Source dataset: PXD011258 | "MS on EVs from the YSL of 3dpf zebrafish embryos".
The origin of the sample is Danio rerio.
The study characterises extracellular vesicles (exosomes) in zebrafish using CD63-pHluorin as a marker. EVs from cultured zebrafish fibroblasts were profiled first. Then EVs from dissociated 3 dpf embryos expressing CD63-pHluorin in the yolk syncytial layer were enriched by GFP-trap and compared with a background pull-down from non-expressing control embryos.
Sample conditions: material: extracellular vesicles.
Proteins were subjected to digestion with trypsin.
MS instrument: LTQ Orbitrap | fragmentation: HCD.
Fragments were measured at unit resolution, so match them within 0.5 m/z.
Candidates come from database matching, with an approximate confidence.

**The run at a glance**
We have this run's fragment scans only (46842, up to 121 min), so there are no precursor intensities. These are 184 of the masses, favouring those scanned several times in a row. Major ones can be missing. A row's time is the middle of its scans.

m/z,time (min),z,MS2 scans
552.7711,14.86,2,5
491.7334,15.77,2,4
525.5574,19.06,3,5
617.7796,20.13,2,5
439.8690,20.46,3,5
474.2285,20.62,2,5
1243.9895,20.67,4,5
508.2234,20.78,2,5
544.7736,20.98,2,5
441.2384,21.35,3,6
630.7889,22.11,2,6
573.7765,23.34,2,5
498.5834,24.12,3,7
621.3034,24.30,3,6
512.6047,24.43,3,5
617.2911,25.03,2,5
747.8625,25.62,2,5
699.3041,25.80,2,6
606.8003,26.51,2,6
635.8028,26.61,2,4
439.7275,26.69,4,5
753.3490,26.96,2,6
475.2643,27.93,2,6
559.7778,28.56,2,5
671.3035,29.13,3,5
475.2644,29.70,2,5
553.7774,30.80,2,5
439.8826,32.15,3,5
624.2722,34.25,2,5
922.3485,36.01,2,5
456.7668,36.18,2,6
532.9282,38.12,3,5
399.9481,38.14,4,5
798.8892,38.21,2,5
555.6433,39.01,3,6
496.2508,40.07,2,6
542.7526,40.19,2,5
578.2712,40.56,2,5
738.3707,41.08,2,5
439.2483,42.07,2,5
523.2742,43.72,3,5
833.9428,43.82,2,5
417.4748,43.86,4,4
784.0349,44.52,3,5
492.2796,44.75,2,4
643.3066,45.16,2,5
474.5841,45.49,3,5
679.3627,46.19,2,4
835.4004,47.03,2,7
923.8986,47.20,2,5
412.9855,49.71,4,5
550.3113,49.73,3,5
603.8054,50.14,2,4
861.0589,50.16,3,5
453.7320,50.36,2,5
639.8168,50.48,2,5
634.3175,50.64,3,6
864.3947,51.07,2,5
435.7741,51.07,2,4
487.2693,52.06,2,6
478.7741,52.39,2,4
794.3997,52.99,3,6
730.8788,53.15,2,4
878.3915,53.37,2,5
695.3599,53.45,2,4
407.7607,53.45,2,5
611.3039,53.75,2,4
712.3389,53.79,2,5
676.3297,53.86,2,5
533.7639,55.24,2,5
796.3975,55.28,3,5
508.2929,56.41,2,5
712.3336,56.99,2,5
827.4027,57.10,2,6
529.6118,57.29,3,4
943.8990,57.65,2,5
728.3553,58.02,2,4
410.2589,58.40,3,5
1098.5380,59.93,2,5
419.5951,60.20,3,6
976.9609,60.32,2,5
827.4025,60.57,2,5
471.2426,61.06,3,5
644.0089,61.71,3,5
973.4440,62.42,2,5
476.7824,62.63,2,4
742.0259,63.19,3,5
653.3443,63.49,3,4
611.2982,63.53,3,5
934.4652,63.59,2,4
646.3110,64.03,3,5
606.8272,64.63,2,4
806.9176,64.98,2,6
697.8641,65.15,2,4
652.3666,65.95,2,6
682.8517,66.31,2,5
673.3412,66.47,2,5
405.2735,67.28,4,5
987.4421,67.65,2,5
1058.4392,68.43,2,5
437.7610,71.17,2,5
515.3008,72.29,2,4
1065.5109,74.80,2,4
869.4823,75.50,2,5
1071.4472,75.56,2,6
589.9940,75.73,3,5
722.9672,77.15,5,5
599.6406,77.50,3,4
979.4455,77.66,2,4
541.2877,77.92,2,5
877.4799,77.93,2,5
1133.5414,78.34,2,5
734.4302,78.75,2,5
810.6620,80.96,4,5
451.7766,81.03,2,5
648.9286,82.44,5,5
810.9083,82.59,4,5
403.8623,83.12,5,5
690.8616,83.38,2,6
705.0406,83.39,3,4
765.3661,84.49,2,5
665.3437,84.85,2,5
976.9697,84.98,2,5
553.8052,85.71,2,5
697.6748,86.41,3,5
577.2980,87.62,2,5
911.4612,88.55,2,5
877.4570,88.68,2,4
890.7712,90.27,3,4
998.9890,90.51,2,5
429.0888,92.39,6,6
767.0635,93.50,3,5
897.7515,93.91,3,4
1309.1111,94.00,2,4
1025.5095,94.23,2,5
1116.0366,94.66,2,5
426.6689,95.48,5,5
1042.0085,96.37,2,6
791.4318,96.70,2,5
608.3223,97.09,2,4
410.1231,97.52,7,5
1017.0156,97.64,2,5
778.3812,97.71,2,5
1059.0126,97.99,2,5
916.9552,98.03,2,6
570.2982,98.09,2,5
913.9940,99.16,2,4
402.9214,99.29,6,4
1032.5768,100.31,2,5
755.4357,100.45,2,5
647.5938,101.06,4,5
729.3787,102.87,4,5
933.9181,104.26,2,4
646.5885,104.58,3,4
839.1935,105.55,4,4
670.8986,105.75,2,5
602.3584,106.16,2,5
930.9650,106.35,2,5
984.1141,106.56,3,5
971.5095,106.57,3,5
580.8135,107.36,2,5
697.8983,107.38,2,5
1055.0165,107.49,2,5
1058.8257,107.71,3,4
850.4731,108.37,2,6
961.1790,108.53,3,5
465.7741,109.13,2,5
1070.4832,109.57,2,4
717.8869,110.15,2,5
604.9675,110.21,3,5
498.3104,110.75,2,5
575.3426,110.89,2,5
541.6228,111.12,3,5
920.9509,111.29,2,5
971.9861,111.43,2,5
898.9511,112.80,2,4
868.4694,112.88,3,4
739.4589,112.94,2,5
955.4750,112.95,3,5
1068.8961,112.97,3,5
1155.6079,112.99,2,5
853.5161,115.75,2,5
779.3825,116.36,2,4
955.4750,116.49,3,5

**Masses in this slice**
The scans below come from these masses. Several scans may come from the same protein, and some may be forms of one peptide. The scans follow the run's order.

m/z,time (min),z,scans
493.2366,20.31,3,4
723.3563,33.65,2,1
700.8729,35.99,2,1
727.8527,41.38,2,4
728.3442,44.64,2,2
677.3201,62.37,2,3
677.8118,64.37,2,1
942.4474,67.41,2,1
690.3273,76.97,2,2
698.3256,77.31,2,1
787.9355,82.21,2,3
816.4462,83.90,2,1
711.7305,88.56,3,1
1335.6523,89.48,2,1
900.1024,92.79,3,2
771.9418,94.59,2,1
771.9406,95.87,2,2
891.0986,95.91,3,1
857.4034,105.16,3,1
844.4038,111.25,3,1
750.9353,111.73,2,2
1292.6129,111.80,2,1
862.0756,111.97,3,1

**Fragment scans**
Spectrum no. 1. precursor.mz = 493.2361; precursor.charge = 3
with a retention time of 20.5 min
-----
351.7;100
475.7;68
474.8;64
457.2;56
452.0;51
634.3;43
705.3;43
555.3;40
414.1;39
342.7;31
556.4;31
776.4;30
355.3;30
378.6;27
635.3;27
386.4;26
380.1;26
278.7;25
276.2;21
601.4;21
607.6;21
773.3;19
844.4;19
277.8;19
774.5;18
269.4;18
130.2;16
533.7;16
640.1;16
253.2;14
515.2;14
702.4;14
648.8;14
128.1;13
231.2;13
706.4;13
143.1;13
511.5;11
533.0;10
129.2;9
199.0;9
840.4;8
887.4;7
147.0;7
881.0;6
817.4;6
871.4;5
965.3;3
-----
Interpreted peaks: 147.0 is y1 +K, 276.2 is y2 +E, 634.3 is y5 +TEQ, 705.3 is y6 +A, 776.4 is y7 +A, 555.3 is b4, 702.4 is b5 +M[Oxidation], 351.7 is b5++, 773.3 is b6 +A, 844.4 is b7 +A, 515.2 is y4-H2O, 128.1 is a1, 706.4 is y6 13C
Best hit: [Acetyl]-IRDQM[Oxidation]AATEQEK
Confidence: medium, 80%
Protein: Calcium-transporting ATPase (atp2a1, Q642Z0), if the peptide is right

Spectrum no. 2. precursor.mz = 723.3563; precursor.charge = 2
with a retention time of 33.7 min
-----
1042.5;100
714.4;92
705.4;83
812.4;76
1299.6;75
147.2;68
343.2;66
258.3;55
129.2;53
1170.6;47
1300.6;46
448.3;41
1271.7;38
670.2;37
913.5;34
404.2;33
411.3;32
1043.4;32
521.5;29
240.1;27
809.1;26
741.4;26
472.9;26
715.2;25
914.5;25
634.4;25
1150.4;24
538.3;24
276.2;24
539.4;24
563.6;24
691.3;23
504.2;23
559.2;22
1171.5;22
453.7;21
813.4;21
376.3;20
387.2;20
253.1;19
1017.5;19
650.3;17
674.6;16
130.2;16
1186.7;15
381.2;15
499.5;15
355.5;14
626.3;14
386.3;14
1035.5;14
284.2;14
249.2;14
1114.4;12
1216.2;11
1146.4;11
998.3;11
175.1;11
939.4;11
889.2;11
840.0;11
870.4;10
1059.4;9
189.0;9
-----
Interpreted peaks: 147.2 is y1 +K, 276.2 is y2 +E, 404.2 is y3 +Q, 634.4 is y5 +TE, 705.4 is y6 +A, 1035.5 is y9 +QMA, 1150.4 is y10 +D, 411.3 is b3 +[Delta:H(2)C(2)]-IRD, 670.2 is b5 +QM, 741.4 is b6 +A, 812.4 is b7 +A, 913.5 is b8 +T, 1042.5 is b9 +E, 1170.6 is b10 +Q, 1299.6 is b11 +E, 650.3 is b11++, 129.2 is y1-H2O, 387.2 is y3-NH3, 714.4 is p-H2O++, 813.4 is b7 13C, 914.5 is b8 13C, 1043.4 is b9 13C, 1171.5 is b10 13C, 1300.6 is b11 13C
Best hit: [Delta:H(2)C(2)]-IRDQMAATEQEK
Confidence: low, 55%
Protein: Calcium-transporting ATPase (atp2a1, Q642Z0), if the peptide is right

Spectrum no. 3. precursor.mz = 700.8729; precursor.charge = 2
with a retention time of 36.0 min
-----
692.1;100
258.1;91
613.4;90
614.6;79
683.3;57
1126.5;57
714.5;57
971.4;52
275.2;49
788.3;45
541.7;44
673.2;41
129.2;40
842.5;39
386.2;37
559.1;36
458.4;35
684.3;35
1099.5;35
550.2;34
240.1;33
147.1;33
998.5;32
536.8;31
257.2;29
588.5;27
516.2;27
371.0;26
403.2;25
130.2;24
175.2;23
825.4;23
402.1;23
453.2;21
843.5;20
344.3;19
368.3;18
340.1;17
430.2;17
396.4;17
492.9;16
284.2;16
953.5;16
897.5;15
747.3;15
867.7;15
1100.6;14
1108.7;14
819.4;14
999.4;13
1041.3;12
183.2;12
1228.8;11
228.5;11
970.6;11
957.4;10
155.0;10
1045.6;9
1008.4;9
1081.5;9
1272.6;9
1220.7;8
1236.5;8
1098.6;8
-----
Interpreted peaks: 147.1 is y1 +K, 275.2 is y2 +Q, 403.2 is y3 +Q, 516.2 is y4 +L, 613.4 is y5 +P, 714.5 is y6 +T, 842.5 is y7 +K, 971.4 is y8 +E, 1099.5 is y9 +Q, 550.2 is y9++, 1228.8 is y10 +E, 430.2 is b4, 559.1 is b5 +E, 344.3 is b6++ +K, 788.3 is b7 +T, 998.5 is b9 +PL, 1126.5 is b10 +Q, 129.2 is y1-H2O, 257.2 is y2-H2O, 825.4 is y7-NH3, 953.5 is y8-H2O, 1081.5 is y9-H2O, 155.0 is b2-H2O, 284.2 is b3-H2O, 1108.7 is b10-H2O, 1236.5 is b11-H2O, 402.1 is a4, 1098.6 is a10, 692.1 is p-H2O++, 843.5 is y7 13C, 999.4 is b9 13C, 1100.6 is y9 13C
Best hit: ATEQEKTPLQQK
Confidence: high, 99%
Protein: Calcium-transporting ATPase (atp2a1, Q642Z0)

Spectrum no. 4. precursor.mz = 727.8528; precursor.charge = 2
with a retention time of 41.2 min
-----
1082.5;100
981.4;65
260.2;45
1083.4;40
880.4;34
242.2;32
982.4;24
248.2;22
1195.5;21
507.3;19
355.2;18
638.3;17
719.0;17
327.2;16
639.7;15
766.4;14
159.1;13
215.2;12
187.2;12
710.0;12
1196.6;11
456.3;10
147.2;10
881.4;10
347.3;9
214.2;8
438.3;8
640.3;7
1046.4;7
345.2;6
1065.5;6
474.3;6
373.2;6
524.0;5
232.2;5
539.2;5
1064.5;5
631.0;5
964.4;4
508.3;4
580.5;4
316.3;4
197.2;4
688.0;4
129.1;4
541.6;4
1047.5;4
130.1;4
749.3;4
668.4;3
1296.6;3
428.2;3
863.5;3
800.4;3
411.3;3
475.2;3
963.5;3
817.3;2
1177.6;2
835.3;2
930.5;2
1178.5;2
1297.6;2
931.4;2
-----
Interpreted peaks: 147.2 is y1 +K, 248.2 is y2 +T, 347.3 is y3 +V, 507.3 is y4 +C[Carbamidomethyl], 638.3 is y5 +M, 766.4 is y6 +Q, 880.4 is y7 +N, 981.4 is y8 +T, 1082.5 is y9 +T, 1195.5 is y10 +L, 1296.6 is y11 +T, 159.1 is b2 +TG, 260.2 is b3 +T, 373.2 is b4 +L, 474.3 is b5 +T, 817.3 is b8 +TNQ, 129.1 is y1-H2O, 749.3 is y6-NH3, 863.5 is y7-NH3, 963.5 is y8-H2O, 964.4 is y8-NH3, 1064.5 is y9-H2O, 1065.5 is y9-NH3, 1177.6 is y10-H2O, 242.2 is b3-H2O, 355.2 is b4-H2O, 456.3 is b5-H2O, 800.4 is b8-NH3, 930.5 is b9-H2O, 232.2 is a3, 345.2 is a4, 719.0 is p-H2O++, 508.3 is y4 13C, 881.4 is y7 13C, 982.4 is y8 13C, 1083.4 is y9 13C, 1196.6 is y10 13C, 1297.6 is y11 13C
Best hit: TGTLTTNQMC[Carbamidomethyl]VTK
Confidence: high, 99%
Protein: Calcium-transporting ATPase (atp2a1, Q642Z0)

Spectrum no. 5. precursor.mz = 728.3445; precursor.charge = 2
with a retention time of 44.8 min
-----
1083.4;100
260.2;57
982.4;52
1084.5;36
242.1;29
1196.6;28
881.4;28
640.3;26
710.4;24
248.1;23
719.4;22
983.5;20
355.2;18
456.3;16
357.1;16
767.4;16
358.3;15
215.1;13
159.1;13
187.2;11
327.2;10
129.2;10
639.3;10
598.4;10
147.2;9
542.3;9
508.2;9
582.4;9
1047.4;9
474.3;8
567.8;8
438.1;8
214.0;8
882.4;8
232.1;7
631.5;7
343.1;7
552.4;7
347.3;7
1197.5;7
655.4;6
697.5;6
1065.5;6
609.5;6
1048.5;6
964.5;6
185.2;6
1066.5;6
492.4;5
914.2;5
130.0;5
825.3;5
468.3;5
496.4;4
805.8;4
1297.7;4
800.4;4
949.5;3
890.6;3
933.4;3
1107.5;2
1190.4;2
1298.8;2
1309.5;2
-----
Compared with scan 4, the neutral mass is about 0.98 Da heavier. The peaks in common include that scan's b2, b3, b5, y1, y2 and y3.
Interpreted peaks: 147.2 is y1 +K, 248.1 is y2 +T, 347.3 is y3 +V, 767.4 is y6 +Q[Deamidated]MC[Carbamidomethyl], 881.4 is y7 +N, 982.4 is y8 +T, 1083.4 is y9 +T, 542.3 is y9++, 1196.6 is y10 +L, 1297.7 is y11 +T, 159.1 is b2 +TG, 260.2 is b3 +T, 474.3 is b5 +LT, 949.5 is b9, 1309.5 is b12 +C[Carbamidomethyl]VT, 129.2 is y1-H2O, 964.5 is y8-H2O, 1065.5 is y9-H2O, 242.1 is b3-H2O, 355.2 is b4-H2O, 456.3 is b5-H2O, 800.4 is b8-H2O, 1190.4 is b11-H2O, 232.1 is a3, 719.4 is p-H2O++, 882.4 is y7 13C, 983.5 is y8 13C, 1084.5 is y9 13C, 1197.5 is y10 13C, 1298.8 is y11 13C
Best hit: TGTLTTNQ[Deamidated]MC[Carbamidomethyl]VTK
Confidence: low, 55%
Also possible: TGTLTTN[Deamidated]QMC[Carbamidomethyl]VTK - very low, 10%
These differ only in where the modification sits.
Protein: Calcium-transporting ATPase (atp2a1, Q642Z0), if the peptide is right

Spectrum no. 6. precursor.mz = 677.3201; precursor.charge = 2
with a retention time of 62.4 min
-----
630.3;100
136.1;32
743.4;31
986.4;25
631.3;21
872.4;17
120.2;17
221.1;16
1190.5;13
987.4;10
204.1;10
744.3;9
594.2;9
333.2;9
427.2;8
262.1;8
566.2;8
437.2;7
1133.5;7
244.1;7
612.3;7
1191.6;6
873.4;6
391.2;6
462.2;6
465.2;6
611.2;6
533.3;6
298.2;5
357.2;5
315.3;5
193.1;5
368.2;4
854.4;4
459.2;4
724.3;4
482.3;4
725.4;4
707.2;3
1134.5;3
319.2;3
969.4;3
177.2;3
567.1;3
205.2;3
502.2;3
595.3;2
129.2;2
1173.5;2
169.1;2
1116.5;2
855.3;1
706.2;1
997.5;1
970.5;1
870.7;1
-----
Interpreted peaks: 204.1 is y2 +GK, 333.2 is y3 +E, 462.2 is y4 +E, 533.3 is y5 +A, 630.3 is y6 +P, 743.4 is y7 +L, 872.4 is y8 +E, 986.4 is y9 +N, 221.1 is b2 +YG, 368.2 is b3 +F, 482.3 is b4 +N, 611.2 is b5 +E, 724.3 is b6 +L, 129.2 is y1-H2O, 612.3 is y6-H2O, 854.4 is y8-H2O, 969.4 is y9-NH3, 1116.5 is y10-NH3, 1173.5 is y11-NH3, 465.2 is b4-NH3, 594.2 is b5-NH3, 706.2 is b6-H2O, 707.2 is b6-NH3, 193.1 is a2, 1190.5 is y11 or b11-NH3, 120.2 is F immonium, 595.3 is b5-NH3 13C, 631.3 is y6 13C, 744.3 is y7 13C, 873.4 is y8 13C, 970.5 is y9-NH3 13C, 987.4 is y9 13C
Best hit: YGFNELPAEEGK
Confidence: high, 99%
Protein: Calcium-transporting ATPase (atp2a1, Q642Z0)

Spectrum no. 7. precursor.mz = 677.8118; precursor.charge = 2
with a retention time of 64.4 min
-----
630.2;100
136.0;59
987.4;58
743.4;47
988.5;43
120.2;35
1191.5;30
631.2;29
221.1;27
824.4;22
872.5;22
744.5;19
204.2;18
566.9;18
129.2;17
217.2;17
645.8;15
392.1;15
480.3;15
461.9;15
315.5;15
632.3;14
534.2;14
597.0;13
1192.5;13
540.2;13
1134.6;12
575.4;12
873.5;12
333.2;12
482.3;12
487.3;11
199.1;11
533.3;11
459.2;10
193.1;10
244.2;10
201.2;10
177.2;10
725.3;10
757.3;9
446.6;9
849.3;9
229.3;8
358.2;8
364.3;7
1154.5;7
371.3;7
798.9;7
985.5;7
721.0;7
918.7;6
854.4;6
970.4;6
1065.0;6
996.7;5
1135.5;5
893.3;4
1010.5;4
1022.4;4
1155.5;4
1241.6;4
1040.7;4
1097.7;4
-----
Against scan 6, the neutral mass is about 0.98 Da heavier. The peaks in common include scan 6's b2, y2, y3, y5, y6, y7 and y8.
Interpreted peaks: 204.2 is y2 +GK, 333.2 is y3 +E, 533.3 is y5 +AE, 630.2 is y6 +P, 743.4 is y7 +L, 872.5 is y8 +E, 987.4 is y9 +N[Deamidated], 1134.6 is y10 +F, 1191.5 is y11 +G, 221.1 is b2 +YG, 725.3 is b6, 893.3 is b8 +PA, 1022.4 is b9 +E, 854.4 is y8-H2O, 970.4 is y9-NH3, 193.1 is a2, 120.2 is F immonium, 631.2 is y6 13C, 744.5 is y7 13C, 873.5 is y8 13C, 988.5 is y9 13C, 1135.5 is y10 13C, 1192.5 is y11 13C
Best hit: YGFN[Deamidated]ELPAEEGK
Confidence: fairly high, 95%
Protein: Calcium-transporting ATPase (atp2a1, Q642Z0)

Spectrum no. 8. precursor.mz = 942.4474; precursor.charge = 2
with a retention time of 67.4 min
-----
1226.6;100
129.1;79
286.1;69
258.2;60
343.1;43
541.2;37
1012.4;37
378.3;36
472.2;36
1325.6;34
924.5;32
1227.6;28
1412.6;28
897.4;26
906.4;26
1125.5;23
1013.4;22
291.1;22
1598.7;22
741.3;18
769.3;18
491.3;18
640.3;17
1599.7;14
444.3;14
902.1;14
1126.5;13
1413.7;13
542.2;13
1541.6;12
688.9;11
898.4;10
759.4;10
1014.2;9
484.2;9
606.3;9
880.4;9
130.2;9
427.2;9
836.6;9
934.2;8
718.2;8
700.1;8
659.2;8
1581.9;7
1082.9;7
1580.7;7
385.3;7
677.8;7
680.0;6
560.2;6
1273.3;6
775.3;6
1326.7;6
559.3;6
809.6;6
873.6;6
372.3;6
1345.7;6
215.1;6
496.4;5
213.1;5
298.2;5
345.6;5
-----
Interpreted peaks: 291.1 is y3 +GSK, 378.3 is y4 +S, 491.3 is y5 +I, 606.3 is y6 +D, 769.3 is y7 +Y, 897.4 is y8 +Q, 1012.4 is y9 +D, 1125.5 is y10 +L, 1226.6 is y11 +T, 1325.6 is y12 +V, 1412.6 is y13 +S, 1541.6 is y14 +E, 1598.7 is y15 +G, 286.1 is b2 +[Carbamidomethyl]-VE, 343.1 is b3 +G, 472.2 is b4 +E, 559.3 is b5 +S, 759.4 is b7 +VT, 880.4 is y8-NH3, 1580.7 is y15-H2O, 541.2 is b5-H2O, 640.3 is b6-H2O, 741.3 is b7-H2O, 129.1 is a1, 258.2 is a2, 444.3 is a4, 934.2 is p-NH3++, 542.2 is b5-H2O 13C, 898.4 is y8 13C, 1013.4 is y9 13C, 1126.5 is y10 13C, 1227.6 is y11 13C, 1326.7 is y12 13C, 1413.7 is y13 13C, 1599.7 is y15 13C
Best hit: [Carbamidomethyl]-VEGESVTLDQYDISGSK
Confidence: low, 60%
Also possible: VE[Carbamidomethyl]GESVTLDQYDISGSK - very low, 10%
These differ only in where the modification sits.
Protein: Calcium-transporting ATPase (atp2a1, Q642Z0), if the peptide is right

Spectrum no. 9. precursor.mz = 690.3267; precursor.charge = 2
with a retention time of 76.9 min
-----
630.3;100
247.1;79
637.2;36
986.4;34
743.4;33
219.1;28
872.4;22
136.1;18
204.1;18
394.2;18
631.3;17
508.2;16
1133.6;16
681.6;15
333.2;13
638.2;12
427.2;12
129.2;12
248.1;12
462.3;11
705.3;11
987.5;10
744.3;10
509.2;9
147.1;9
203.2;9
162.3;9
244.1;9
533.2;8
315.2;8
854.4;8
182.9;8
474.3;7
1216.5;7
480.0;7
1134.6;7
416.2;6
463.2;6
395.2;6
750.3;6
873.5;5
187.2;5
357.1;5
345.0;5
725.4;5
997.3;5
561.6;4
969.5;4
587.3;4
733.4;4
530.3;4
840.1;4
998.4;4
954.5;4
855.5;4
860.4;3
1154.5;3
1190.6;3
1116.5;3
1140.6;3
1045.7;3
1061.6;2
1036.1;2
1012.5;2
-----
Against scan 6, the neutral mass is about 26.01 Da heavier. Recurring here: that scan's y2, y3, y4, y5, y6, y7, y8 and y9. Moved by the same mass: scan 6's b2 to 247.1, b3 to 394.2, b4 to 508.2, b5 to 637.2, b6 to 750.3.
Interpreted peaks: 147.1 is y1 +K, 204.1 is y2 +G, 333.2 is y3 +E, 462.3 is y4 +E, 533.2 is y5 +A, 630.3 is y6 +P, 743.4 is y7 +L, 872.4 is y8 +E, 986.4 is y9 +N, 1133.6 is y10 +F, 1190.6 is y11 +G, 247.1 is b2 +[Delta:H(2)C(2)]-YG, 394.2 is b3 +F, 508.2 is b4 +N, 637.2 is b5 +E, 750.3 is b6 +L, 187.2 is y2-NH3, 315.2 is y3-H2O, 725.4 is y7-H2O, 854.4 is y8-H2O, 969.5 is y9-NH3, 1116.5 is y10-NH3, 733.4 is b6-NH3, 1216.5 is b11-NH3, 219.1 is a2, 681.6 is p-H2O++, 136.1 is Y immonium, 395.2 is b3 13C, 631.3 is y6 13C, 638.2 is b5 13C, 744.3 is y7 13C, 873.5 is y8 13C, 987.5 is y9 13C, 1134.6 is y10 13C
Best hit: [Delta:H(2)C(2)]-YGFNELPAEEGK
Confidence: fairly high, 90%
Protein: Calcium-transporting ATPase (atp2a1, Q642Z0)

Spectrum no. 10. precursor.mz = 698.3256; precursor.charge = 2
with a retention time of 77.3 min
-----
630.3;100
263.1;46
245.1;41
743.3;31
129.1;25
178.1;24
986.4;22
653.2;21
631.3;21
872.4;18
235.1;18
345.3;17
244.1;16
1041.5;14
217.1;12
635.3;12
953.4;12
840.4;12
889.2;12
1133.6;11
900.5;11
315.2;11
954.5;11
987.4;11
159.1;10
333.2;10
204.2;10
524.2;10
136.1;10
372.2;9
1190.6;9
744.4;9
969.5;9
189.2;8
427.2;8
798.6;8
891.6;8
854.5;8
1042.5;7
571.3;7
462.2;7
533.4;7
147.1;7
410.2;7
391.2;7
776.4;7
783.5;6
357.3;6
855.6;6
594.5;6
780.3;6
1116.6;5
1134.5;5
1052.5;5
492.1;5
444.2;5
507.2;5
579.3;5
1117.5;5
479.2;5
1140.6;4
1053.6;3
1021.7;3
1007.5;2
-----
Relative to scan 6, this peptide measures about 42.01 Da heavier. The peaks in common include that scan's y2, y3, y4, y5, y6, y7, y8 and y9. Moved by the same mass: that scan's b2 to 263.1, b3 to 410.2, b4 to 524.2, b5 to 653.2.
Interpreted peaks: 147.1 is y1 +K, 204.2 is y2 +G, 333.2 is y3 +E, 462.2 is y4 +E, 533.4 is y5 +A, 630.3 is y6 +P, 743.3 is y7 +L, 372.2 is y7++, 872.4 is y8 +E, 986.4 is y9 +N, 1133.6 is y10 +F, 1190.6 is y11 +G, 263.1 is b2 +[Acetyl]-YG, 410.2 is b3 +F, 524.2 is b4 +N, 653.2 is b5 +E, 129.1 is y1-H2O, 444.2 is y4-H2O, 854.5 is y8-H2O, 969.5 is y9-NH3, 1116.6 is y10-NH3, 245.1 is b2-H2O, 507.2 is b4-NH3, 635.3 is b5-H2O, 178.1 is a1, 235.1 is a2, 136.1 is Y immonium, 631.3 is y6 13C, 744.4 is y7 13C, 987.4 is y9 13C, 1117.5 is y10-NH3 13C, 1134.5 is y10 13C
Best hit: [Acetyl]-YGFNELPAEEGK
Confidence: fairly high, 85%
Protein: Calcium-transporting ATPase (atp2a1, Q642Z0)

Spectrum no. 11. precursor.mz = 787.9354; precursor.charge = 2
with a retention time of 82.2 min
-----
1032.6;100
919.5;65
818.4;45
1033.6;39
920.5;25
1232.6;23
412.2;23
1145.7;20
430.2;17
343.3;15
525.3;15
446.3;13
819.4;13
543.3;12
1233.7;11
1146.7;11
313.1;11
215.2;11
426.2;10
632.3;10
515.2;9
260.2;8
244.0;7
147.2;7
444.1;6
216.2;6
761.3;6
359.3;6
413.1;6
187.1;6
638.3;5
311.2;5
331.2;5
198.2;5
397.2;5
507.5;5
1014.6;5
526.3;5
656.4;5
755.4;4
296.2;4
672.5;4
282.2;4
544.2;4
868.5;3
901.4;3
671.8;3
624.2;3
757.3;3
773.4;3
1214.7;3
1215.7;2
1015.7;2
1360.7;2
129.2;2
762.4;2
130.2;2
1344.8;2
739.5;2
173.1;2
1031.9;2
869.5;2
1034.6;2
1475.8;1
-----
Interpreted peaks: 147.2 is y1 +K, 260.2 is y2 +I, 359.3 is y3 +V, 446.3 is y4 +S, 632.3 is y6 +SV, 761.3 is y7 +E, 818.4 is y8 +G, 919.5 is y9 +T, 1032.6 is y10 +L, 1145.7 is y11 +I, 1232.6 is y12 +S, 1360.7 is y13 +Q, 1475.8 is y14 +D, 215.2 is b2 +VD, 343.3 is b3 +Q, 430.2 is b4 +S, 543.3 is b5 +I, 656.4 is b6 +L, 757.3 is b7 +T, 129.2 is y1-H2O, 901.4 is y9-H2O, 1014.6 is y10-H2O, 1214.7 is y12-H2O, 671.8 is y13-H2O++, 412.2 is b4-H2O, 525.3 is b5-H2O, 638.3 is b6-H2O, 739.5 is b7-H2O, 187.1 is a2, 515.2 is a5, 544.2 is b5 13C, 762.4 is y7 13C, 819.4 is y8 13C, 920.5 is y9 13C, 1015.7 is y10-H2O 13C, 1033.6 is y10 13C, 1146.7 is y11 13C, 1233.7 is y12 13C
Best hit: VDQSILTGESVSVIK
Confidence: low, 55%
Also possible: VDQSILTGESVSVLK - low, 40%
I/L variants: identical fragment masses.
Protein: Calcium-transporting ATPase (atp2a1, Q642Z0)

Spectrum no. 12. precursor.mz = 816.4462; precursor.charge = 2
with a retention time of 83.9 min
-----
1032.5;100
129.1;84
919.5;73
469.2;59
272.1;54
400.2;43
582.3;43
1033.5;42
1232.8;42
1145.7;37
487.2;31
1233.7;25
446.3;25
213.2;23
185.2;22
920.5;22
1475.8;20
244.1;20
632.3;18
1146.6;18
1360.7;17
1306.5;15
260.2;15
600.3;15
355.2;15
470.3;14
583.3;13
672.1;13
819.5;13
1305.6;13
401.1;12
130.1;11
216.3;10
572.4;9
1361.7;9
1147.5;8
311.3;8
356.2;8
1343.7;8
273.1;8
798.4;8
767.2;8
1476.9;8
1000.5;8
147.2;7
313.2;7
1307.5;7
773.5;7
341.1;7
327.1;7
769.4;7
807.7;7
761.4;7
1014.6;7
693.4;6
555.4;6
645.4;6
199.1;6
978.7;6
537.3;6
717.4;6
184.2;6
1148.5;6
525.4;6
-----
Interpreted peaks: 147.2 is y1 +K, 260.2 is y2 +I, 446.3 is y4 +SV, 632.3 is y6 +SV, 761.4 is y7 +E, 919.5 is y9 +TG, 1032.5 is y10 +L, 1145.7 is y11 +I, 1232.8 is y12 +S, 1360.7 is y13 +Q, 1475.8 is y14 +D, 272.1 is b2 +[Carbamidomethyl]-VD, 400.2 is b3 +Q, 487.2 is b4 +S, 600.3 is b5 +I, 1000.5 is b9, 1014.6 is y10-H2O, 1343.7 is y13-NH3, 672.1 is y13-H2O++, 469.2 is b4-H2O, 582.3 is b5-H2O, 129.1 is a1, 244.1 is a2, 572.4 is a5, 401.1 is b3 13C, 920.5 is y9 13C, 1033.5 is y10 13C, 1146.6 is y11 13C, 1233.7 is y12 13C, 1361.7 is y13 13C, 1476.9 is y14 13C
Best hit: [Carbamidomethyl]-VDQSILTGESVSVIK
Confidence: low, 55%
Also possible: [Carbamidomethyl]-VDQSILTGESVSVLK - very low, 20%
I/L variants: identical fragment masses.
Protein: Calcium-transporting ATPase (atp2a1, Q642Z0), if the peptide is right

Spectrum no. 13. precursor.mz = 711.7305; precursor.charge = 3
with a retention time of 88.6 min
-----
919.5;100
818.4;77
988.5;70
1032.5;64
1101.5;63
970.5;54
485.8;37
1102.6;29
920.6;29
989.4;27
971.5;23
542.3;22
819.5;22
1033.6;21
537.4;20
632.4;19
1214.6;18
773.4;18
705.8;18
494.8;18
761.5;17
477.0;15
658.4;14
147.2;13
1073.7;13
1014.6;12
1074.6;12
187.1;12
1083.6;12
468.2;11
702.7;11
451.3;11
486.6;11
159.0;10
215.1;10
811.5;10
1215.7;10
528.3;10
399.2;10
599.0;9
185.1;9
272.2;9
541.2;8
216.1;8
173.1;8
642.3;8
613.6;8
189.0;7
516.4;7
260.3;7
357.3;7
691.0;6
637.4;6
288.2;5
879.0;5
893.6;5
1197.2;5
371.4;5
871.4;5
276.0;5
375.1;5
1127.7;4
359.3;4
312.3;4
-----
Interpreted peaks: 147.2 is y1 +K, 260.3 is y2 +I, 359.3 is y3 +V, 632.4 is y6 +SVS, 761.5 is y7 +E, 818.4 is y8 +G, 919.5 is y9 +T, 1032.5 is y10 +L, 189.0 is b2 +ST, 773.4 is b7, 451.3 is b8++ +Q, 988.5 is b9 +S, 494.8 is b9++, 1101.5 is b10 +I, 1214.6 is b11 +L, 528.3 is y5-NH3, 1127.7 is y11-H2O, 541.2 is b5-H2O, 970.5 is b9-H2O, 1083.6 is b10-H2O, 599.0 is b11-H2O++, 879.0 is b17-H2O++, 542.3 is b5-NH3 or b10-H2O++, 658.4 is b6 or b12++, 1014.6 is y10-H2O or y19-H2O++, 705.8 is p-H2O+++, 819.5 is y8 13C, 920.6 is y9 13C, 971.5 is b9-H2O 13C, 989.4 is b9 13C, 1033.6 is y10 13C, 1102.6 is b10 13C, 1215.7 is b11 13C
Best hit: STTLRVDQSILTGESVSVIK
Confidence: low, 55%
Also possible: STTLRVDQSILTGESVSVLK - low, 40%
I/L variants: identical fragment masses.
Protein: Calcium-transporting ATPase (atp2a1, Q642Z0)

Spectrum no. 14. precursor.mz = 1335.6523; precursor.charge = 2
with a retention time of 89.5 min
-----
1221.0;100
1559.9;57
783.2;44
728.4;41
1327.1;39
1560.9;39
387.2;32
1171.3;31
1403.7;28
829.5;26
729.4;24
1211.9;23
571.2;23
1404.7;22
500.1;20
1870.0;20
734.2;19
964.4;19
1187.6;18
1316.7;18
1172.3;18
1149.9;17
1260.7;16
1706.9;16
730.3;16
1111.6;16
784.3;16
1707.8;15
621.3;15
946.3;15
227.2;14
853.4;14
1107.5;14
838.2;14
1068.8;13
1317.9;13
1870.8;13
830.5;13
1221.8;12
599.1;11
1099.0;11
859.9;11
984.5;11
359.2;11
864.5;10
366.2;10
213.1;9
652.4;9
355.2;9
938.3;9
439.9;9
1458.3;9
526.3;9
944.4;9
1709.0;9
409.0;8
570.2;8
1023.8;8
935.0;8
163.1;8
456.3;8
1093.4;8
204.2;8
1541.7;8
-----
Interpreted peaks: 728.4 is y6, 829.5 is y7 +T, 1187.6 is y11, 1316.7 is y12 +E, 1403.7 is y13 +S, 1559.9 is y15 +GV, 1706.9 is y16 +F, 1870.0 is y17 +Y, 1107.5 is y20++ +C[Carbamidomethyl]LA, 1221.0 is y22++ +PE, 730.3 is b6, 964.4 is b8 +AY, 1111.6 is b9 +F, 1541.7 is y15-H2O, 213.1 is b2-H2O, 946.3 is b8-H2O, 1093.4 is b9-H2O, 1327.1 is p-H2O++, 729.4 is y6 13C, 830.5 is y7 13C, 1404.7 is y13 13C, 1560.9 is y15 13C, 1707.8 is y16 13C, 1870.8 is y17 13C
Best hit: ETPEC[Carbamidomethyl]LAYFGVSESTGLTPEQVKK
Confidence: high, 99%
Protein: Calcium-transporting ATPase (atp2a1, Q642Z0)

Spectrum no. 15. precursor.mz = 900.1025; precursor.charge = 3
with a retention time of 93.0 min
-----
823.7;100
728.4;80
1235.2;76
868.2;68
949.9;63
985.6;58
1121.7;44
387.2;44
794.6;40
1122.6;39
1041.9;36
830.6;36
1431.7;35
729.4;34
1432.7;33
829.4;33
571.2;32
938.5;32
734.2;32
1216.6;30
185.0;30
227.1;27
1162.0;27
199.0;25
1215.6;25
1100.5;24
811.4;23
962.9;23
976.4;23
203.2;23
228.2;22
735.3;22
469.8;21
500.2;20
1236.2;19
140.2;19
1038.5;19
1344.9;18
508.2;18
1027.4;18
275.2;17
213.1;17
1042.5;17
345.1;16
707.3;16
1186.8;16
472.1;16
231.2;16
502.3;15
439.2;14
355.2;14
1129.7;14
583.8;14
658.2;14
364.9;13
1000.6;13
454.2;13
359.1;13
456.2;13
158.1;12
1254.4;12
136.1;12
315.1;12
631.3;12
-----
Against scan 14, this peptide measures about 28.00 Da heavier. The peaks in common include scan 14's y6 and y7. Shifted by that mass, divided by the ion's charge: that scan's y11 to 1215.6, y12 to 1344.9, y13 to 1431.7, y20++ to 1121.7.
Interpreted peaks: 275.2 is y2 +KK, 502.3 is y4 +QV, 631.3 is y5 +E, 728.4 is y6 +P, 364.9 is y6++, 829.4 is y7 +T, 500.2 is y9++ +GL, 1100.5 is y10 +T, 1215.6 is y11 +S[Formyl], 1344.9 is y12 +E, 1431.7 is y13 +S, 794.6 is y15++ +GV, 868.2 is y16++ +F, 949.9 is y17++ +Y, 1041.9 is y19++ +LA, 1121.7 is y20++ +C[Carbamidomethyl], 823.7 is y22+++ +PE, 231.2 is b2 +ET, 811.4 is y7-H2O, 707.3 is y13-H2O++, 213.1 is b2-H2O, 439.2 is b4-H2O, 203.2 is a2, 136.1 is Y immonium, 729.4 is y6 13C, 1432.7 is y13 13C
Best hit: ETPEC[Carbamidomethyl]LAYFGVSES[Formyl]TGLTPEQVKK
Confidence: medium, 70%
Also possible: ETPEC[Carbamidomethyl]LAYFGVSEST[Formyl]GLTPEQVKK - very low, 15%
These differ only in where the modification sits.
Protein: Calcium-transporting ATPase (atp2a1, Q642Z0)

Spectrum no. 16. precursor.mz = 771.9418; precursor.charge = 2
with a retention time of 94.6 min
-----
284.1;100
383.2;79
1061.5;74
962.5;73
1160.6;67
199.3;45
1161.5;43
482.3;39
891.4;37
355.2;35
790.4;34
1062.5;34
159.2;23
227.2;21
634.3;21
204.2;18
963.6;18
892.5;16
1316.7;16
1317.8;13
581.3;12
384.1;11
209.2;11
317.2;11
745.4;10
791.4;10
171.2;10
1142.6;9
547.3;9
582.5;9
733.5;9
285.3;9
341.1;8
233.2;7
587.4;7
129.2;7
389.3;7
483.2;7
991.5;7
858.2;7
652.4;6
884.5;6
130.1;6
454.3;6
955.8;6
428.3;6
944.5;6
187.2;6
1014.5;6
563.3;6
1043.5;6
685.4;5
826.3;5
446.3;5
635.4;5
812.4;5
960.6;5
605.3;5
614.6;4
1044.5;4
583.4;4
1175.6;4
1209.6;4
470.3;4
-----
Interpreted peaks: 204.2 is y2 +GK, 317.2 is y3 +I, 547.3 is y5 +TE, 634.3 is y6 +S, 733.5 is y7 +V, 790.4 is y8 +G, 891.4 is y9 +T, 962.5 is y10 +A, 1061.5 is y11 +V, 1160.6 is y12 +V, 1316.7 is y14 +GV, 227.2 is b2 +[Acetyl]-AI, 284.1 is b3 +G, 383.2 is b4 +V, 482.3 is b5 +V, 581.3 is b6 +V, 652.4 is b7 +A, 129.2 is y1-H2O, 187.2 is y2-NH3, 428.3 is y4-H2O, 944.5 is y10-H2O, 1043.5 is y11-H2O, 1142.6 is y12-H2O, 209.2 is b2-H2O, 563.3 is b6-H2O, 1209.6 is b13-NH3, 199.3 is a2, 355.2 is a4, 454.3 is a5, 384.1 is b4 13C, 483.2 is b5 13C, 791.4 is y8 13C, 892.5 is y9 13C, 963.6 is y10 13C, 1062.5 is y11 13C, 1161.5 is y12 13C, 1317.8 is y14 13C
Best hit: [Acetyl]-AIGVVVATGVSTEIGK
Confidence: fairly high, 85%
Protein: Calcium-transporting ATPase (atp2a1, Q642Z0)

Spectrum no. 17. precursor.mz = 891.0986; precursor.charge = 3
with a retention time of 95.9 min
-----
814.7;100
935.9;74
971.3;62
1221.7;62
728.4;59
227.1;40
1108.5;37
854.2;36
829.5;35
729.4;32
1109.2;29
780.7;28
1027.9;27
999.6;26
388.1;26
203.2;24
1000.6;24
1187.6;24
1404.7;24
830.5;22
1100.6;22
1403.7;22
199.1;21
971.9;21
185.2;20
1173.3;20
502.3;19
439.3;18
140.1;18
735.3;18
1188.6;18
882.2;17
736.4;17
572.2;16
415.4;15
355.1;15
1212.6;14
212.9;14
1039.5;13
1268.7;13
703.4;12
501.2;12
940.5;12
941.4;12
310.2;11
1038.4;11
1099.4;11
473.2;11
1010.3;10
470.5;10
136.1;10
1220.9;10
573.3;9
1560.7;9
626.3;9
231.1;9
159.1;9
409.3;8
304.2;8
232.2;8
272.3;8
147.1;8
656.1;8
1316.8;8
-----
Interpreted peaks: -
Best hit: no confident match

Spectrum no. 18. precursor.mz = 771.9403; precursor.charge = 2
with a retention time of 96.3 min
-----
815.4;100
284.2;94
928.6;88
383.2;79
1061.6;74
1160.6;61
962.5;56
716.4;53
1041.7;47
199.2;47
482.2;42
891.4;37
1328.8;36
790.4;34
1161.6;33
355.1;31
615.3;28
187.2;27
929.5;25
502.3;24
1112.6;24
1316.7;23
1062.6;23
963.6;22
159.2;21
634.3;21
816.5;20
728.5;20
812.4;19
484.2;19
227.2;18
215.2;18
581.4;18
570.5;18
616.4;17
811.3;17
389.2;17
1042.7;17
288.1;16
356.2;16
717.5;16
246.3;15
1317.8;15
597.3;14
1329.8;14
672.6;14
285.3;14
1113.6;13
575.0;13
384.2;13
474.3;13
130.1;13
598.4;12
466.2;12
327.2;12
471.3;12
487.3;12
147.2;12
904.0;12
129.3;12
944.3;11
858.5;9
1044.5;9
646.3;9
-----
Same precursor as scan 16, but 2 min later. The peaks in common include scan 16's b5, b6, y8, y9, y10, y11, y12 and y14.
Interpreted peaks: 147.2 is y1 +K, 790.4 is y8, 891.4 is y9 +T, 962.5 is y10 +A, 1061.6 is y11 +V, 1160.6 is y12 +V, 1316.7 is y14 +GV, 227.2 is b2 +[Acetyl]-AI, 284.2 is b3 +G, 383.2 is b4 +V, 482.2 is b5 +V, 581.4 is b6 +V, 130.1 is y1-NH3, 187.2 is y2-NH3, 1044.5 is y11-NH3, 199.2 is a2, 634.3 is y6 or b7-H2O, 384.2 is b4 13C, 963.6 is y10 13C, 1062.6 is y11 13C, 1161.6 is y12 13C, 1317.8 is y14 13C
Best hit: [Acetyl]-AIGVVVATGVSTEIGK
Confidence: fairly high, 90%
Protein: Calcium-transporting ATPase (atp2a1, Q642Z0)

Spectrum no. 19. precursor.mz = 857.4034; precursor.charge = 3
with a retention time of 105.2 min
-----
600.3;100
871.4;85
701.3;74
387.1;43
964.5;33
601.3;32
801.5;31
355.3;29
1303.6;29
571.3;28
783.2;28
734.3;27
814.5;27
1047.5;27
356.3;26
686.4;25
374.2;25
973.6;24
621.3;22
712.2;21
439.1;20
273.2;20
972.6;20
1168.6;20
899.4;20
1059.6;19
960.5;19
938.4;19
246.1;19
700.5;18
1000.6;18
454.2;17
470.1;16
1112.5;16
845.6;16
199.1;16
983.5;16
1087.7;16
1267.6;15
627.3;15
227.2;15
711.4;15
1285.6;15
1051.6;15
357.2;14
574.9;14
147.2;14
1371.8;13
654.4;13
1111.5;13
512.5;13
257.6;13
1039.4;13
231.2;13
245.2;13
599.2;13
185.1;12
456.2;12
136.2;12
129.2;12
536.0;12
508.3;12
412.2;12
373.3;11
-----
Interpreted peaks: 147.2 is y1 +K, 246.1 is y2 +V, 374.2 is y3 +Q, 600.3 is y5 +PE, 701.3 is y6 +T, 814.5 is y7 +L, 871.4 is y8 +G, 972.6 is y9 +T, 1059.6 is y10 +S, 1303.6 is y12 +S[Formyl]E, 231.2 is b2 +ET, 801.5 is b7, 964.5 is b8 +Y, 1111.5 is b9 +F, 1168.6 is b10 +G, 1267.6 is b11 +V, 599.2 is b5-H2O, 712.2 is b6-H2O, 136.2 is Y immonium, 601.3 is y5 13C
Best hit: ETPEC[Carbamidomethyl]LAYFGVS[Formyl]ESTGLTPEQVK
Confidence: very low, 35%
Also possible: ETPEC[Carbamidomethyl]LAYFGVSEST[Formyl]GLTPEQVK - very low, 30%; ETPEC[Carbamidomethyl]LAYFGVSES[Formyl]TGLTPEQVK - very low, 25%
These differ only in where the modification sits.
Protein: Calcium-transporting ATPase (atp2a1, Q642Z0)

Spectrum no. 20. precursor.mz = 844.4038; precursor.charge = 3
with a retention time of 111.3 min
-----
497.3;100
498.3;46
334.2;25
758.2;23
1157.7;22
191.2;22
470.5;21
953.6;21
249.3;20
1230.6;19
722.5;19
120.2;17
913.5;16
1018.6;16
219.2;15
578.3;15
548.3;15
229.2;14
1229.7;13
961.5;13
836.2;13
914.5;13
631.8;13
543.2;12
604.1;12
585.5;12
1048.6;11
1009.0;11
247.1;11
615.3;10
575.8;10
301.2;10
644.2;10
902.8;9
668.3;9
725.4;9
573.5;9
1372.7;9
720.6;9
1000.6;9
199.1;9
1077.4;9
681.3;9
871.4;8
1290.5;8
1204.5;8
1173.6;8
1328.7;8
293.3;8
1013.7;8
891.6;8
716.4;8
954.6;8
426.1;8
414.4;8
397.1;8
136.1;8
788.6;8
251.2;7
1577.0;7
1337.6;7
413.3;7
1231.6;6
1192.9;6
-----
Interpreted peaks: 725.4 is y6, 913.5 is y8 +GM, 1229.7 is y11 +GC[Carbamidomethyl]V, 615.3 is y11++, 1328.7 is y12 +V, 1577.0 is y14 +TF, 953.6 is y17++ +TDL, 219.2 is b2 +FA, 334.2 is b3 +D, 191.2 is a2, 249.3 is y4++ or b4++, 497.3 is b4 or y4, 1009.0 is b18-H2O++ or y18-H2O++, 120.2 is F immonium, 136.1 is Y immonium
Best hit: FADYETDLTFVGC[Carbamidomethyl]VGMLDPPRK
Confidence: high, 99%
Protein: a variant or close relative of Calcium-transporting ATPase (atp2a1, Q642Z0)

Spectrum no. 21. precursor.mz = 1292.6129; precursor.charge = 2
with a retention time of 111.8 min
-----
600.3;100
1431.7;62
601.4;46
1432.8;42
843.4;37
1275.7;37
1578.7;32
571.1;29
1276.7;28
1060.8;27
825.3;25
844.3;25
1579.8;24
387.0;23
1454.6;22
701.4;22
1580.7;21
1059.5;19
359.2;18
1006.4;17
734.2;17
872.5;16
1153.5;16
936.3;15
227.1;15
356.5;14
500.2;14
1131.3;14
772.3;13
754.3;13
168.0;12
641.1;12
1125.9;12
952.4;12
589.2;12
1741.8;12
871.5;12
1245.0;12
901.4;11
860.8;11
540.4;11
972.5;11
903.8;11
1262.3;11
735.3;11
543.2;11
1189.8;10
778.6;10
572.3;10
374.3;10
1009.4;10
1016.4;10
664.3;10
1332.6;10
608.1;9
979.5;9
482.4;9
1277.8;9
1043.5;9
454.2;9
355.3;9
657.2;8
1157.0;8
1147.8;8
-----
Interpreted peaks: 374.3 is y3 +QVK, 600.3 is y5 +PE, 701.4 is y6 +T, 871.5 is y8 +GL, 972.5 is y9 +T, 1059.5 is y10 +S, 1275.7 is y12 +SE, 1431.7 is y14 +GV, 1578.7 is y15 +F, 1741.8 is y16 +Y, 1043.5 is y19++ +C[Carbamidomethyl]LA, 1157.0 is y21++ +PE, 772.3 is b6, 843.4 is b7 +A, 1006.4 is b8 +Y, 1153.5 is b9 +F, 754.3 is b6-H2O, 825.3 is b7-H2O, 601.4 is y5 13C, 844.3 is b7 13C, 1276.7 is y12 13C, 1432.8 is y14 13C, 1579.8 is y15 13C
Best hit: [Acetyl]-ETPEC[Carbamidomethyl]LAYFGVSESTGLTPEQVK
Confidence: low, 55%
Protein: Calcium-transporting ATPase (atp2a1, Q642Z0), if the peptide is right

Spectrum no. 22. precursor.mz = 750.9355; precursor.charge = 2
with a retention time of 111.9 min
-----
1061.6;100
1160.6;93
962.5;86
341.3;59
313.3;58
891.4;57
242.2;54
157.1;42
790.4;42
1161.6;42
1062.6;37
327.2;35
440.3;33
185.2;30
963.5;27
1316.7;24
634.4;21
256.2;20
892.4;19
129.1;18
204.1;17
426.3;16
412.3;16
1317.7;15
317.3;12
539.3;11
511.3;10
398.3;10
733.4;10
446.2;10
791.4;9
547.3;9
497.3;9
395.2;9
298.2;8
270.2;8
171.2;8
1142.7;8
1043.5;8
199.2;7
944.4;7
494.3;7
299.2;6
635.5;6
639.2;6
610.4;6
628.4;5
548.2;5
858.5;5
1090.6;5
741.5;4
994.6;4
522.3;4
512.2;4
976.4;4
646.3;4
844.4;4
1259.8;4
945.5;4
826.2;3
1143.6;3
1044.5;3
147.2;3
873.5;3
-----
Relative to scan 18, the neutral mass is about 42.01 Da lighter. Shared peaks include that scan's y1, y8, y9, y10, y11, y12 and y14. Shifted by that mass: that scan's b2 to 185.2, b3 to 242.2, b4 to 341.3, b5 to 440.3, b6 to 539.3.
Interpreted peaks: 147.2 is y1 +K, 204.1 is y2 +G, 317.3 is y3 +I, 547.3 is y5 +TE, 634.4 is y6 +S, 733.4 is y7 +V, 790.4 is y8 +G, 891.4 is y9 +T, 962.5 is y10 +A, 1061.6 is y11 +V, 1160.6 is y12 +V, 1259.8 is y13 +V, 1316.7 is y14 +G, 185.2 is b2 +AI, 242.2 is b3 +G, 341.3 is b4 +V, 440.3 is b5 +V, 539.3 is b6 +V, 610.4 is b7 +A, 129.1 is y1-H2O, 873.5 is y9-H2O, 944.4 is y10-H2O, 1142.7 is y12-H2O, 157.1 is a2, 313.3 is a4, 412.3 is a5, 511.3 is a6, 446.2 is y4 or y9++, 635.5 is y6 13C, 791.4 is y8 13C, 892.4 is y9 13C, 963.5 is y10 13C, 1062.6 is y11 13C, 1161.6 is y12 13C, 1317.7 is y14 13C
Best hit: AIGVVVATGVSTEIGK
Confidence: high, 99%
Protein: Calcium-transporting ATPase (atp2a1, Q642Z0)

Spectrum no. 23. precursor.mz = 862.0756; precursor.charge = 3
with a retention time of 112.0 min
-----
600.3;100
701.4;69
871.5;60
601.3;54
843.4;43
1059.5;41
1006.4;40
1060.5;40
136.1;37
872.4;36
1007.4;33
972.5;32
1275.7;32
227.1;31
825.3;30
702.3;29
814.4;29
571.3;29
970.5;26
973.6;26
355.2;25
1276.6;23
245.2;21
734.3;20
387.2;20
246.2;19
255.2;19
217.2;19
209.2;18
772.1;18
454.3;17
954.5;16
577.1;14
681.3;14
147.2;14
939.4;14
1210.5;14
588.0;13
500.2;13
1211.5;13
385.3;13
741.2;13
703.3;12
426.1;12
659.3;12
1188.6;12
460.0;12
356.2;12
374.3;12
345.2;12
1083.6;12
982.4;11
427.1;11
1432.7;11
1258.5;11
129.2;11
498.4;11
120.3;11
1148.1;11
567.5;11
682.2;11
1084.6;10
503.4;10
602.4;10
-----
Interpreted peaks: 147.2 is y1 +K, 246.2 is y2 +V, 374.3 is y3 +Q, 503.4 is y4 +E, 600.3 is y5 +P, 701.4 is y6 +T, 814.4 is y7 +L, 871.5 is y8 +G, 972.5 is y9 +T, 1059.5 is y10 +S, 1188.6 is y11 +E, 1275.7 is y12 +S, 659.3 is b5, 843.4 is b7 +LA, 1006.4 is b8 +Y, 1210.5 is b10 +FG, 129.2 is y1-H2O, 255.2 is b2-H2O, 825.3 is b7-H2O, 954.5 is y9-H2O or y18-H2O++, 136.1 is Y immonium, 702.3 is y6 13C, 872.4 is y8 13C, 973.6 is y9 13C, 1007.4 is b8 13C, 1211.5 is b10 13C, 1276.6 is y12 13C
Best hit: [Acetyl]-ETPEC[Carbamidomethyl]LAYFGVSESTGLTPEQVK
Confidence: medium, 70%
Protein: Calcium-transporting ATPase (atp2a1, Q642Z0), if the peptide is right

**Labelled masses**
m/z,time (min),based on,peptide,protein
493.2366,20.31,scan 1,[Acetyl]-IRDQM[Oxidation]AATEQEK (uncertain),"atp2a1, if the peptide is right"
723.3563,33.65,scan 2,[Delta:H(2)C(2)]-IRDQMAATEQEK (uncertain),"atp2a1, if the peptide is right"
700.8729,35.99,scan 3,ATEQEKTPLQQK,atp2a1
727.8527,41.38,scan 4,TGTLTTNQMC[Carbamidomethyl]VTK,atp2a1
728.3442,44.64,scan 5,TGTLTTNQ[Deamidated]MC[Carbamidomethyl]VTK (uncertain),"atp2a1, if the peptide is right"
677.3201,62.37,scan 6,YGFNELPAEEGK,atp2a1
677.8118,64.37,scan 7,YGFN[Deamidated]ELPAEEGK,atp2a1
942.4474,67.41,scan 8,[Carbamidomethyl]-VEGESVTLDQYDISGSK (uncertain),"atp2a1, if the peptide is right"
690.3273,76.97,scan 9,[Delta:H(2)C(2)]-YGFNELPAEEGK,atp2a1
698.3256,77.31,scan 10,[Acetyl]-YGFNELPAEEGK,atp2a1
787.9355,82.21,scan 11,VDQSILTGESVSVIK (I or L uncertain),atp2a1
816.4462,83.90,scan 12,[Carbamidomethyl]-VDQSILTGESVSVIK (uncertain),"atp2a1, if the peptide is right"
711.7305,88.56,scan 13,STTLRVDQSILTGESVSVIK (I or L uncertain),atp2a1
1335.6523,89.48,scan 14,ETPEC[Carbamidomethyl]LAYFGVSESTGLTPEQVKK,atp2a1
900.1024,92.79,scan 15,ETPEC[Carbamidomethyl]LAYFGVSES[Formyl]TGLTPEQVKK (site uncertain),atp2a1
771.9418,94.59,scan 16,[Acetyl]-AIGVVVATGVSTEIGK,atp2a1
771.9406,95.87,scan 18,[Acetyl]-AIGVVVATGVSTEIGK,atp2a1
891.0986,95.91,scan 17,unknown,-
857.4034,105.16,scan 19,ETPEC[Carbamidomethyl]LAYFGVS[Formyl]ESTGLTPEQVK (site uncertain),atp2a1
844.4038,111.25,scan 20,FADYETDLTFVGC[Carbamidomethyl]VGMLDPPRK,a variant or close relative of atp2a1
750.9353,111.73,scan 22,AIGVVVATGVSTEIGK,atp2a1
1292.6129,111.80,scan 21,[Acetyl]-ETPEC[Carbamidomethyl]LAYFGVSESTGLTPEQVK (uncertain),"atp2a1, if the peptide is right"
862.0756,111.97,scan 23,[Acetyl]-ETPEC[Carbamidomethyl]LAYFGVSESTGLTPEQVK (uncertain),"atp2a1, if the peptide is right"

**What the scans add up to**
- Scans 3, 4, 6, 7, 9, 10, 11, 13, 14, 15, 16, 18, 19, 20 and 22: 9 peptides of Calcium-transporting ATPase (atp2a1, Q642Z0) or of its close relatives. Scans 1, 2, 5, 8, 12, 21 and 23 may belong here too.